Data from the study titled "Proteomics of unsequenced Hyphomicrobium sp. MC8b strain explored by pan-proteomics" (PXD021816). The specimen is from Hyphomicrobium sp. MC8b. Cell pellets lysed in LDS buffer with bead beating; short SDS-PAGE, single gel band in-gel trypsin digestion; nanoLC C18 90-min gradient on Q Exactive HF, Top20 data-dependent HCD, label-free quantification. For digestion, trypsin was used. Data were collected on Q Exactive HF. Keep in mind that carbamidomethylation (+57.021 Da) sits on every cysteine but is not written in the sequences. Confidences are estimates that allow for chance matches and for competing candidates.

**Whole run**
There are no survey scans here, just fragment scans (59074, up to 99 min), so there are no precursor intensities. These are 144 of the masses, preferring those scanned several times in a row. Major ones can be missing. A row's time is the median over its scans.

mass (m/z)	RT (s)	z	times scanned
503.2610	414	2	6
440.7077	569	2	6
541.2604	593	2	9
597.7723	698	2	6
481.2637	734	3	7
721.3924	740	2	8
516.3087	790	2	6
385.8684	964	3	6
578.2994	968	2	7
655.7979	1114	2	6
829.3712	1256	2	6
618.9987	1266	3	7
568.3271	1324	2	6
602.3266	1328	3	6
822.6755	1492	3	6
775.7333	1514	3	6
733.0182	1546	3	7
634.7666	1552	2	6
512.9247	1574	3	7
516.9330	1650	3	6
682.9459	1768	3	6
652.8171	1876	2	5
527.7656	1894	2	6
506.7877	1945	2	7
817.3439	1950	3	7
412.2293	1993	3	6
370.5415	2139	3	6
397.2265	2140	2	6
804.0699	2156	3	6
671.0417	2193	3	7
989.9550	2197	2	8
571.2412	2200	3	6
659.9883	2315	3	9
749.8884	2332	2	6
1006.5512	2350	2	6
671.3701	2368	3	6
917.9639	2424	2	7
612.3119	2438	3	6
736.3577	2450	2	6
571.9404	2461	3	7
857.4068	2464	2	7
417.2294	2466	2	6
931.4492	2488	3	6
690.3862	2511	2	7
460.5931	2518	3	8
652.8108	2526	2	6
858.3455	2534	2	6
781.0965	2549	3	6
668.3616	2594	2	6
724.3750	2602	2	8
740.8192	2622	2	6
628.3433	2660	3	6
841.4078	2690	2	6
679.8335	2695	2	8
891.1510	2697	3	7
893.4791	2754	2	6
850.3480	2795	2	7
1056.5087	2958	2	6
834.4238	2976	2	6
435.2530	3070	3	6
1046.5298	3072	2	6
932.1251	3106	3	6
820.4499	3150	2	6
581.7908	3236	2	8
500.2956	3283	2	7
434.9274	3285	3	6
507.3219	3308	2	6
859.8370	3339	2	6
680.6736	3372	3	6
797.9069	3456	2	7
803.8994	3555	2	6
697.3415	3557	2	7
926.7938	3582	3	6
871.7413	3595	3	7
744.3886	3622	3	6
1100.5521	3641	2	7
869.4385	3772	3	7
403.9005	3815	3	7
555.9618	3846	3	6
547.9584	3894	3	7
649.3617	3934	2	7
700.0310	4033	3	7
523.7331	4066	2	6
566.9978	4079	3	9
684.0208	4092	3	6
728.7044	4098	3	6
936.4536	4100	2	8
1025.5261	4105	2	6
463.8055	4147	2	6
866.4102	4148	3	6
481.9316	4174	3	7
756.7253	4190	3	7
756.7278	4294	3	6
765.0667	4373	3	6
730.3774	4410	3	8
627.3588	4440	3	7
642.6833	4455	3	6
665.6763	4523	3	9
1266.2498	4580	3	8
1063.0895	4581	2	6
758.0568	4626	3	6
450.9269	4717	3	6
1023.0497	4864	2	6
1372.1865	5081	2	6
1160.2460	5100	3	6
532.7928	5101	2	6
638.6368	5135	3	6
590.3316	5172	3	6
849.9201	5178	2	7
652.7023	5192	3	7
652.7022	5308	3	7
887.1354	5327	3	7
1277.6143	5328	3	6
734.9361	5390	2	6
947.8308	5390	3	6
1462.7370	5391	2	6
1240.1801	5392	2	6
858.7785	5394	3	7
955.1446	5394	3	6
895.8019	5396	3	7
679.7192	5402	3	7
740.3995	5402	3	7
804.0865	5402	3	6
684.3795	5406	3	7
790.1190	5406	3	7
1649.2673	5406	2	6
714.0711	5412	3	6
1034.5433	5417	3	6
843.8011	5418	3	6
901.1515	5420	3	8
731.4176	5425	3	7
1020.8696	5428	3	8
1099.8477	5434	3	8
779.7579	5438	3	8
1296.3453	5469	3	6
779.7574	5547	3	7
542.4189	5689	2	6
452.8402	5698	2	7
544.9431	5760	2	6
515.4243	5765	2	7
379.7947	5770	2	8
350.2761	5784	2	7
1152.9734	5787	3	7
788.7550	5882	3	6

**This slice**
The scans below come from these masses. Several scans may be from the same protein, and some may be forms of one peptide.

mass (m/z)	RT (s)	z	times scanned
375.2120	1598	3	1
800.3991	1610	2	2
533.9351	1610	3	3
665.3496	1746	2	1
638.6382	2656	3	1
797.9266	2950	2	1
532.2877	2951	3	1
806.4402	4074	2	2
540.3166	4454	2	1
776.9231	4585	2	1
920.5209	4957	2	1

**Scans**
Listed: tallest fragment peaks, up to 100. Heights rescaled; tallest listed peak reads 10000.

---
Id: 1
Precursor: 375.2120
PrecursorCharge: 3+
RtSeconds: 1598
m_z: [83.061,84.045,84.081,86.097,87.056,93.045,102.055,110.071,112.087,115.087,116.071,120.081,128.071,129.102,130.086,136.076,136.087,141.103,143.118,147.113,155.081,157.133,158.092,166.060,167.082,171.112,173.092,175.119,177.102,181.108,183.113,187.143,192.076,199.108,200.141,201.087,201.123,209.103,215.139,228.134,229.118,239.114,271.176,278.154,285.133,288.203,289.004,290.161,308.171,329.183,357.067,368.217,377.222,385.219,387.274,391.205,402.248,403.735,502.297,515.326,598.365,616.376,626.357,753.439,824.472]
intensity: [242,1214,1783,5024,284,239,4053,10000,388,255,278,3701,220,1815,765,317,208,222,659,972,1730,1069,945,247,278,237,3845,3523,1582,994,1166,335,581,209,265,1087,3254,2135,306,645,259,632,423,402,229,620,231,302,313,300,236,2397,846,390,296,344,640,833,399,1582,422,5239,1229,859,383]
Plausible peptides: {"AEVAHTLNLR": 0.99}
From: Ribosome-binding factor A (rbfA, N0BIN8, Hyphomicrobium denitrificans)
Peak annotations:
ion	m/z
y1+ +R	175.119
y2+ +L	288.203
y3+ +N	402.248
y4+ +L	515.326
y5+ +T	616.376
y6+ +H	753.439
y6++	377.222
y7+ +A	824.472
b2+ +AE	201.087
y1-NH3+	158.092
y2-NH3+	271.176
y3-NH3+	385.219
y5-H2O+	598.365
y6-H2O++	368.217
y7-H2O++	403.735
a2+	173.092
internal VA-CO	143.118
internal VA	171.112
internal AH-CO	181.108
internal TL-CO	187.143
internal LN-CO	200.141
internal EV-CO	201.123
internal AH	209.103
internal TL	215.139
internal LN	228.134
internal EV	229.118
internal HT	239.114
internal VAH	308.171
internal TLN	329.183
imm E-H2O	84.045
imm L/I	86.097
imm N	87.056
imm E	102.055
imm H	110.071
imm R-NH3	112.087

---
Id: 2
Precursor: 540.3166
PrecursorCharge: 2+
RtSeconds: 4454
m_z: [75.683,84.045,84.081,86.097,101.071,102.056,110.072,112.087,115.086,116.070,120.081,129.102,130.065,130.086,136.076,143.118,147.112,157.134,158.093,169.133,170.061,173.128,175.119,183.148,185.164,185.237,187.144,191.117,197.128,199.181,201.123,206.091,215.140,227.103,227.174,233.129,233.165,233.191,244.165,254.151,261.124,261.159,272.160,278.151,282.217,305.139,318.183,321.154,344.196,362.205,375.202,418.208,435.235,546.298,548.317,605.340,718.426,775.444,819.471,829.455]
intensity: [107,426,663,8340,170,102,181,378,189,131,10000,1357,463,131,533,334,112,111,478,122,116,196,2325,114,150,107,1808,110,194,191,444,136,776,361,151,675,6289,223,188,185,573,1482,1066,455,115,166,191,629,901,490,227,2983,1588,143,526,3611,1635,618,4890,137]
Plausible peptides: {"FITLGLPYR": 0.99}
From: DNA 3'-5' helicase (SAMN04488557_0245, A0A1I7MU47, Hyphomicrobium facile)
Peak annotations:
ion	m/z
y1+ +R	175.119
y3+ +PY	435.235
y4+ +L	548.317
y5+ +G	605.340
y6+ +L	718.426
y7+ +T	819.471
b2+ +FI	261.159
b3+ +T	362.205
y1-NH3+	158.093
y2-NH3+	321.154
y3-NH3+	418.208
b3-H2O+	344.196
a2+	233.165
internal IT-CO	187.144
internal IT-H2O	197.128
internal IT	215.140
internal PY-CO	233.129
internal TLG-H2O	254.151
internal PY	261.124
internal TLG	272.160
imm L/I	86.097
imm R-NH3	112.087
imm F	120.081
imm Y	136.076

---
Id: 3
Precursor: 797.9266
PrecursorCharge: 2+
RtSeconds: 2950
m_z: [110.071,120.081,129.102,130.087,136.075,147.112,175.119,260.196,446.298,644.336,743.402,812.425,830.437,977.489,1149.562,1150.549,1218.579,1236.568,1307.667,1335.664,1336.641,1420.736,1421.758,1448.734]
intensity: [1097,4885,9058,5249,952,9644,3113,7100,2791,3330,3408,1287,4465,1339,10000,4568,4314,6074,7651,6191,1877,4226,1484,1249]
Plausible peptides: {"RSIGTEVSFGDSVLK": 0.99}
Peak annotations:
ion	m/z
y1+ +K	147.112
y2+ +L	260.196
y4+ +SV	446.298
b6+	644.336
b7+ +V	743.402
b8+ +S	830.437
b9+ +F	977.489
b11+ +GD	1149.562
b12+ +S	1236.568
b13+ +V	1335.664
b14+ +L	1448.734
y1-H2O+	129.102
y1-NH3+	130.087
y14-H2O+	1420.736
b8-H2O+	812.425
b12-H2O+	1218.579
imm F	120.081

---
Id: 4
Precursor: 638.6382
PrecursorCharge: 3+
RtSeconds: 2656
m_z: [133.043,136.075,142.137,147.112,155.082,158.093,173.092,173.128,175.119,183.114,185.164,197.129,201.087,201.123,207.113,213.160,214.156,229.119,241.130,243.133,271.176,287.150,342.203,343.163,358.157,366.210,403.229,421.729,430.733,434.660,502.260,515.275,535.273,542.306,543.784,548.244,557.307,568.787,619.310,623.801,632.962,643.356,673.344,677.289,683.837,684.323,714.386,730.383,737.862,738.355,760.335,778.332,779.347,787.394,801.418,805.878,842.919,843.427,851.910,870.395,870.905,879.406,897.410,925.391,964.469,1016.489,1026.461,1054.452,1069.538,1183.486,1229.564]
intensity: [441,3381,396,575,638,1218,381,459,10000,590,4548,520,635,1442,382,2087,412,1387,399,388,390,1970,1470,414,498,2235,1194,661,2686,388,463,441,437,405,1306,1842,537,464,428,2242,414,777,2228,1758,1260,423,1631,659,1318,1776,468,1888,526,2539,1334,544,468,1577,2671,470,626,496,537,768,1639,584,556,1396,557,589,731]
Plausible peptides: {"FREDETFEEATRIDR": 0.99}
From: Ribosome-binding factor A (rbfA, N0BIN8, Hyphomicrobium denitrificans)
Peak annotations:
ion	m/z
y1+ +R	175.119
y3+ +ID	403.229
y6++ +ATR	366.210
y7++ +E	430.733
y9++ +FE	568.787
y10++ +T	619.310
y11++ +E	683.837
y13++ +ED	805.878
b4+	548.244
b5+ +E	677.289
b6+ +T	778.332
b7+ +F	925.391
b8+ +E	1054.452
b9+ +E	1183.486
b14++	870.395
y1-NH3+	158.093
y4-NH3+	542.306
y5-NH3+	643.356
y6-NH3+	714.386
y7-NH3+	843.427
y7-H2O++	421.729
b2-NH3+	287.150
b6-H2O+	760.335
a7+	897.410
p-NH3+++	632.962
internal AT-H2O	155.082
internal AT	173.092
internal EA	201.087
internal ID-CO	201.123
internal ID	229.119
b14++ isotope	870.905

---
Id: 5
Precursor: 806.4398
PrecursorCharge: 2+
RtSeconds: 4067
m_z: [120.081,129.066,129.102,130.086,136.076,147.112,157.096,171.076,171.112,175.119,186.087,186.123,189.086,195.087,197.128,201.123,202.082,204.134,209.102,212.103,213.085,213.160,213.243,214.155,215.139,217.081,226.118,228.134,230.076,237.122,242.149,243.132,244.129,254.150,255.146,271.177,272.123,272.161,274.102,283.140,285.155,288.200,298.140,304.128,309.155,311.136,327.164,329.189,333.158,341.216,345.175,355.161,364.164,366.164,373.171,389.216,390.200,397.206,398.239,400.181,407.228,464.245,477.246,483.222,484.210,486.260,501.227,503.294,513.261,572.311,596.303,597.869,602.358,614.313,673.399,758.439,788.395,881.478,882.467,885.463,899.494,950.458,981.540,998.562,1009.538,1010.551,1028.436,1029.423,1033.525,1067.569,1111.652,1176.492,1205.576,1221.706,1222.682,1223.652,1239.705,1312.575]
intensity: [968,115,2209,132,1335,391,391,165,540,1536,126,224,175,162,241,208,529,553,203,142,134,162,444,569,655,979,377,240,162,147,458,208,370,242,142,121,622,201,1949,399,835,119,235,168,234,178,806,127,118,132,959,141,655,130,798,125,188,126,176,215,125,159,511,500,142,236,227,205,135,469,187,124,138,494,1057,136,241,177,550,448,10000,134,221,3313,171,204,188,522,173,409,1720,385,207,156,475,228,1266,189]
Plausible peptides: {"TDGVQIVPEAVSQIR": 0.99}
Peak annotations:
ion	m/z
y1+ +R	175.119
y2+ +I	288.200
y4+ +SQ	503.294
y5+ +V	602.358
y6+ +A	673.399
y8+ +PE	899.494
y9+ +V	998.562
y10+ +I	1111.652
y11+ +Q	1239.705
b2+ +TD	217.081
b3+ +G	274.102
b4+ +V	373.171
b5+ +Q	501.227
b6+ +I	614.313
y2-NH3+	271.177
y4-NH3+	486.260
y8-H2O+	881.478
y8-NH3+	882.467
y9-NH3+	981.540
y11-H2O+	1221.706
y11-NH3+	1222.682
b4-H2O+	355.161
b5-H2O+	483.222
b5-NH3+	484.210
b6-H2O+	596.303
a2+	189.086
a4+	345.175
internal GV-CO	129.102
internal GV	157.096
internal AV	171.112
internal VP	197.128
internal IV	213.160
internal QI-CO	214.155
internal VQ	228.134
internal QI	242.149
internal DGV	272.123
internal GVQ	285.155
internal PEA	298.140
internal VQI	341.216
internal VPEA	397.206
internal GVQI	398.239
internal DGVQ	400.181

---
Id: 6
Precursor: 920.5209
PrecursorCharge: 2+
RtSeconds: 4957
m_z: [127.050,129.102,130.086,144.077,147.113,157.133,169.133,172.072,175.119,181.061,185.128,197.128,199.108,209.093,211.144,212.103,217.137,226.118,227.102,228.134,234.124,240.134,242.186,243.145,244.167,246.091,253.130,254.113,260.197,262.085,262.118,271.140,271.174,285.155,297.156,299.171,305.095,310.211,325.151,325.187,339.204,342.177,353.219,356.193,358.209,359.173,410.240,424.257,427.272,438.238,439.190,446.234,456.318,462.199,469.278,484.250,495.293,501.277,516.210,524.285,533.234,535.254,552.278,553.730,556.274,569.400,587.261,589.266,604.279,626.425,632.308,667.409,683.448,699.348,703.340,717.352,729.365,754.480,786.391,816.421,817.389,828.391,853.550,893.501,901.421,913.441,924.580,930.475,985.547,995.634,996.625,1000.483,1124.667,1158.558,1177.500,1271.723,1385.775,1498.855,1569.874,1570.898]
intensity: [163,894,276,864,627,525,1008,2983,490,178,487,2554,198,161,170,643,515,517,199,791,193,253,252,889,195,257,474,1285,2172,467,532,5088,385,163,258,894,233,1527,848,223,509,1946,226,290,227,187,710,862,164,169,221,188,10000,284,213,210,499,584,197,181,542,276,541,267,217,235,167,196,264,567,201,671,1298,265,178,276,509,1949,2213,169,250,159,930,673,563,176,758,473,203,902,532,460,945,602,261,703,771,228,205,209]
Plausible peptides: {"NGVALNFEAAVAGGIPVIK": 0.99}
From: Homoserine dehydrogenase (SAMN04488557_1552, A0A1I7NCB0, Hyphomicrobium facile)
Peak annotations:
ion	m/z
y1+ +K	147.113
y2+ +I	260.197
y4+ +PV	456.318
y5+ +I	569.400
y6+ +G	626.425
y7+ +G	683.448
y8+ +A	754.480
y9+ +V	853.550
y10+ +A	924.580
y11+ +A	995.634
y12+ +E	1124.667
y13+ +F	1271.723
y14+ +N	1385.775
y15+ +L	1498.855
b2+ +NG	172.072
b3+ +V	271.140
b4+ +A	342.177
y1-H2O+	129.102
y1-NH3+	130.086
y2-H2O+	242.186
b3-H2O+	253.130
b3-NH3+	254.113
b4-NH3+	325.151
b5-NH3+	438.238
b6-NH3+	552.278
b7-NH3+	699.348
b8-NH3+	828.391
a2+	144.077
a3+	243.145
internal AL-CO	157.133
internal PV-CO	169.133
internal AL	185.128
internal PV	197.128
internal IP	211.144
internal LN	228.134
internal NF-CO	234.124
internal NF	262.118
internal VAGG	285.155
internal ALN	299.171
internal IPV	310.211
internal GGIP	325.187
internal NFEA	462.199

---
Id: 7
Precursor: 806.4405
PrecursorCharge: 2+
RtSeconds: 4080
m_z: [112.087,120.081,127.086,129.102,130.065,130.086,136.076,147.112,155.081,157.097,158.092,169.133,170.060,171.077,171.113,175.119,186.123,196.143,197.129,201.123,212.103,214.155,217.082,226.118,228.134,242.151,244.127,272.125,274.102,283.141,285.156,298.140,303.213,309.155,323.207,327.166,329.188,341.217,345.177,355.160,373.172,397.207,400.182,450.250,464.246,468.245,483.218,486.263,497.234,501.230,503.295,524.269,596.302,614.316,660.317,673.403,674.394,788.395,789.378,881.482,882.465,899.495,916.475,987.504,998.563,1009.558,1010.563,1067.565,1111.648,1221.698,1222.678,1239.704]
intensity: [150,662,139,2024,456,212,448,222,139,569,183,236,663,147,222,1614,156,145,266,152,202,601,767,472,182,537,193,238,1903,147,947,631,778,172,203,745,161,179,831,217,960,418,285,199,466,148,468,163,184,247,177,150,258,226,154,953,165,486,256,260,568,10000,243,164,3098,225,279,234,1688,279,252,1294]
The same precursor as scan 5 and at about the same time. The peaks in common include scan 5's b6+, y1+, y4+, y6+, y8+, y9+, y10+ and y11+.
Plausible peptides: {"TDGVQIVPEAVSQIR": 0.99}
Peak annotations:
ion	m/z
y1+ +R	175.119
y4+ +SQI	503.295
y6+ +AV	673.403
y8+ +PE	899.495
y8++	450.250
y9+ +V	998.563
y10+ +I	1111.648
y11+ +Q	1239.704
b2+ +TD	217.082
b3+ +G	274.102
b4+ +V	373.172
b5+ +Q	501.230
b6+ +I	614.316
y1-NH3+	158.092
y4-NH3+	486.263
y8-H2O+	881.482
y8-NH3+	882.465
y11-H2O+	1221.698
y11-NH3+	1222.678
b4-H2O+	355.160
b5-H2O+	483.218
b6-H2O+	596.302
a4+	345.177
internal GV-CO	129.102
internal GV	157.097
internal VP-CO	169.133
internal AV	171.113
internal VP	197.129
internal QI-CO	214.155
internal VQ	228.134
internal QI	242.151
internal DGV	272.125
internal GVQ	285.156
internal PEA	298.140
internal VQI	341.217
internal VPEA	397.207
internal DGVQ	400.182
imm R-NH3	112.087

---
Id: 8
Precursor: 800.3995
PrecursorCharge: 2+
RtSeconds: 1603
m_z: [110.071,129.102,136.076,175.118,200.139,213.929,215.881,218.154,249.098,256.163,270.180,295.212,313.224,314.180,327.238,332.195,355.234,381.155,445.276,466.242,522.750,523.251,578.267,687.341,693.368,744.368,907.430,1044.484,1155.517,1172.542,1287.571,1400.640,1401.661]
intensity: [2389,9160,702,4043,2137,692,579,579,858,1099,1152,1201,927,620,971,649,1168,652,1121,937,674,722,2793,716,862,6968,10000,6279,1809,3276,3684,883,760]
Plausible peptides: {"AKLDQHYGSYYVR": 0.99}
From: Homoserine dehydrogenase (SAMN04488557_1552, A0A1I7NCB0, Hyphomicrobium facile)
Peak annotations:
ion	m/z
y1+ +R	175.118
y5+	687.341
y6+ +G	744.368
y7+ +Y	907.430
y8+ +H	1044.484
y8++	522.750
y9+ +Q	1172.542
y10+ +D	1287.571
y11+ +L	1400.640
b2+ +AK	200.139
b3+ +L	313.224
b6+ +DQH	693.368
y9-NH3+	1155.517
y9-NH3++	578.267
b3-H2O+	295.212
imm H	110.071
imm Y	136.076
y8++ isotope	523.251

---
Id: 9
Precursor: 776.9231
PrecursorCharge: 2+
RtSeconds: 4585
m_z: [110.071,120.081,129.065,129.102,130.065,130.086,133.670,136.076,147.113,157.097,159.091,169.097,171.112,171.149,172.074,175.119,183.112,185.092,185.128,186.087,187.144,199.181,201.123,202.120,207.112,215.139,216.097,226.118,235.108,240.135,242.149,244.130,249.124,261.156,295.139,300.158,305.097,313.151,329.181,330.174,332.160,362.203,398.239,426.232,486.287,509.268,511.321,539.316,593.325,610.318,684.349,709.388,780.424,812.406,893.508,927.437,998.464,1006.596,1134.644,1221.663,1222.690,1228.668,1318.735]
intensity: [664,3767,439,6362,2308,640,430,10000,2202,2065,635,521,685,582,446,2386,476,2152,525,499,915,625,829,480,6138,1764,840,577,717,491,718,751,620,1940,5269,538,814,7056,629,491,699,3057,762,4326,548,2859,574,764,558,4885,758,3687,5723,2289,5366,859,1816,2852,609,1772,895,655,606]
Plausible peptides: {"AYPSQILAVTFTNK": 0.99}
From: DNA 3'-5' helicase (SAMN04488557_0245, A0A1I7MU47, Hyphomicrobium facile)
Peak annotations:
ion	m/z
y1+ +K	147.113
y2+ +N	261.156
y3+ +T	362.203
y4+ +F	509.268
y5+ +T	610.318
y6+ +V	709.388
y7+ +A	780.424
y8+ +L	893.508
y9+ +I	1006.596
y10+ +Q	1134.644
y12+ +PS	1318.735
b2+ +AY	235.108
b3+ +P	332.160
y1-H2O+	129.102
y1-NH3+	130.086
y2-NH3+	244.130
a2+	207.112
internal PS-CO	157.097
internal AV	171.112
internal VT-H2O	183.112
internal PS	185.092
internal LA	185.128
internal VT	201.123
internal SQ	216.097
internal QI	242.149
internal TF	249.124
internal PSQ-H2O	295.139
internal PSQ	313.151
internal SQI	329.181
internal PSQI	426.232
internal PSQIL	539.316
imm F	120.081
imm Y	136.076

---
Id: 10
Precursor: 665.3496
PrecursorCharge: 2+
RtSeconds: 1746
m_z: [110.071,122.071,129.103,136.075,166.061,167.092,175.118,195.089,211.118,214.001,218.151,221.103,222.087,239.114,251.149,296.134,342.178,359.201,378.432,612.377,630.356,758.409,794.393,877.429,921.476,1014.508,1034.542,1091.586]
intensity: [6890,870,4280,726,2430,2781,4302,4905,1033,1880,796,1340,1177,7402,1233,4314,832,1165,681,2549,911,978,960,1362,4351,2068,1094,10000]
Plausible peptides: {"THGLYQSALPSR": 0.99}
From: DNA 3'-5' helicase (SAMN04488557_0245, A0A1I7MU47, Hyphomicrobium facile)
Peak annotations:
ion	m/z
y1+ +R	175.118
y3+ +PS	359.201
y6+ +SAL	630.356
y7+ +Q	758.409
y8+ +Y	921.476
y9+ +L	1034.542
y10+ +G	1091.586
b2+ +TH	239.114
b3+ +G	296.134
y3-NH3+	342.178
b2-H2O+	221.103
a2+	211.118
internal HG-CO	167.092
internal HG	195.089
imm H	110.071
imm Y	136.075

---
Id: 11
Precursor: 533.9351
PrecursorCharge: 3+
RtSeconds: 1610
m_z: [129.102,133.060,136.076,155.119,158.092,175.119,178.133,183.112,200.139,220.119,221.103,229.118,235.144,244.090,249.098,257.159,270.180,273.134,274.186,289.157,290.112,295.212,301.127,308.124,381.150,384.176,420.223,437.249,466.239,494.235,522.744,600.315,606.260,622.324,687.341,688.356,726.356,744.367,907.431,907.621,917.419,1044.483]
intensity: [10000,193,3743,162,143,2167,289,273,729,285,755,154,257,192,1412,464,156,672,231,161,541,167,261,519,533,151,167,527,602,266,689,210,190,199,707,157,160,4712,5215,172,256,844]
Same neutral mass as scan 8, at another charge and at about the same time. The peaks in common include scan 8's b2+, y1+, y5+, y6+, y7+, y8+ and y8++.
Plausible peptides: {"AKLDQHYGSYYVR": 0.98}
From: Homoserine dehydrogenase (SAMN04488557_1552, A0A1I7NCB0, Hyphomicrobium facile)
Peak annotations:
ion	m/z
y1+ +R	175.119
y2+ +V	274.186
y3+ +Y	437.249
y4+ +Y	600.315
y5+ +S	687.341
y6+ +G	744.367
y7+ +Y	907.431
y8+ +H	1044.483
y8++	522.744
b2+ +AK	200.139
y1-NH3+	158.092
y2-NH3+	257.159
y3-NH3+	420.223
y6-H2O+	726.356
b2-NH3+	183.112
b3-H2O+	295.212
internal LD	229.118
internal DQ	244.090
internal HY-CO	273.134
internal YGS-H2O	290.112
internal HY	301.127
internal YGS	308.124
internal DQH	381.150
internal LDQH	494.235
imm Y	136.076

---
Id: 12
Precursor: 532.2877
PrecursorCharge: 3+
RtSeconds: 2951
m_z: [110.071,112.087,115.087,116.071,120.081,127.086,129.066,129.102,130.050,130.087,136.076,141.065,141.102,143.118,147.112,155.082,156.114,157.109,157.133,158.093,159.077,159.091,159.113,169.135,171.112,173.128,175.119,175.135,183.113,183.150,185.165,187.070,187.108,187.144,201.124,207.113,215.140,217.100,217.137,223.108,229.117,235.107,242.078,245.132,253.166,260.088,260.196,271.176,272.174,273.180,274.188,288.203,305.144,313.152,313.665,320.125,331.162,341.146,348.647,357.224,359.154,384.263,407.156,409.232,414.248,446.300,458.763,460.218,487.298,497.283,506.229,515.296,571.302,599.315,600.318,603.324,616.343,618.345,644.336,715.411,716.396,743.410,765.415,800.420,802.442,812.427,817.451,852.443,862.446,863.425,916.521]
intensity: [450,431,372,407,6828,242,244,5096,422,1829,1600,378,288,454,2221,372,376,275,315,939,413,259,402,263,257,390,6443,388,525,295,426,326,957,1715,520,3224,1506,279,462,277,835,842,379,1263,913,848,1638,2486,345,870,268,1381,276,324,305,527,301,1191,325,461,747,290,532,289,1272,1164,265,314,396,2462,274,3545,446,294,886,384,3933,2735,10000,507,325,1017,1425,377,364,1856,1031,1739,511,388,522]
The same neutral mass as scan 3, in a different charge state and at about the same time. Recurring here: that scan's b6+, b7+, y1+, y2+ and y4+.
Plausible peptides: {"RSIGTEVSFGDSVLK": 0.99}
Peak annotations:
ion	m/z
y1+ +K	147.112
y2+ +L	260.196
y4+ +SV	446.300
y6+ +GD	618.345
y7+ +F	765.415
y8+ +S	852.443
b3+ +RSI	357.224
b4+ +G	414.248
b5+ +T	515.296
b6+ +E	644.336
b7+ +V	743.410
y1-H2O+	129.102
y1-NH3+	130.087
y4-NH3++	215.140
b5-H2O+	497.283
b6-H2O++	313.665
b8-H2O+	812.427
a5+	487.298
a6+	616.343
a7+	715.411
internal GT-H2O	141.065
internal IG-CO	143.118
internal GT	159.077
internal VS-CO	159.113
internal IG	171.112
internal SI-CO	173.128
internal SI-H2O	183.113
internal VS	187.108
internal SI	201.124
internal SF-CO	207.113
internal EV	229.117
internal SF	235.107
internal GDS-H2O	242.078
internal GDS	260.088
internal FGD	320.125
internal GDSV	359.154
internal SFGD	407.156
imm R-NH3	112.087
imm F	120.081

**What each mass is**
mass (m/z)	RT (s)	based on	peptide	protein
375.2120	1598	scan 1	AEVAHTLNLR	rbfA
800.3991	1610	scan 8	AKLDQHYGSYYVR	Homoserine dehydrogenase (A0A1I7NCB0)
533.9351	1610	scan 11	AKLDQHYGSYYVR	Homoserine dehydrogenase (A0A1I7NCB0)
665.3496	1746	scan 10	THGLYQSALPSR	DNA 3'-5' helicase (A0A1I7MU47)
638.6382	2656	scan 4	FREDETFEEATRIDR	rbfA
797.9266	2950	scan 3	RSIGTEVSFGDSVLK	-
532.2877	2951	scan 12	RSIGTEVSFGDSVLK	-
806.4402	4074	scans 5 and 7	TDGVQIVPEAVSQIR	-
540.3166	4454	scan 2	FITLGLPYR	DNA 3'-5' helicase (A0A1I7MU47)
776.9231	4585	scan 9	AYPSQILAVTFTNK	DNA 3'-5' helicase (A0A1I7MU47)
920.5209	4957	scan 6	NGVALNFEAAVAGGIPVIK	Homoserine dehydrogenase (A0A1I7NCB0)

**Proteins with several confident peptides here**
- Scans 1 and 4: 2 peptides of Ribosome-binding factor A (rbfA, N0BIN8, Hyphomicrobium denitrificans). These scans cover residues 89-98 and 105-119 of its 132 residues.
- Scans 2, 9 and 10: 3 peptides of DNA 3'-5' helicase (SAMN04488557_0245, A0A1I7MU47, Hyphomicrobium facile). These scans cover residues 102-115, 420-428 and 665-676 of its 815 residues.
- Scans 6, 8 and 11: 2 peptides of Homoserine dehydrogenase (SAMN04488557_1552, A0A1I7NCB0, Hyphomicrobium facile). These scans cover residues 123-141 and 340-352 of its 441 residues.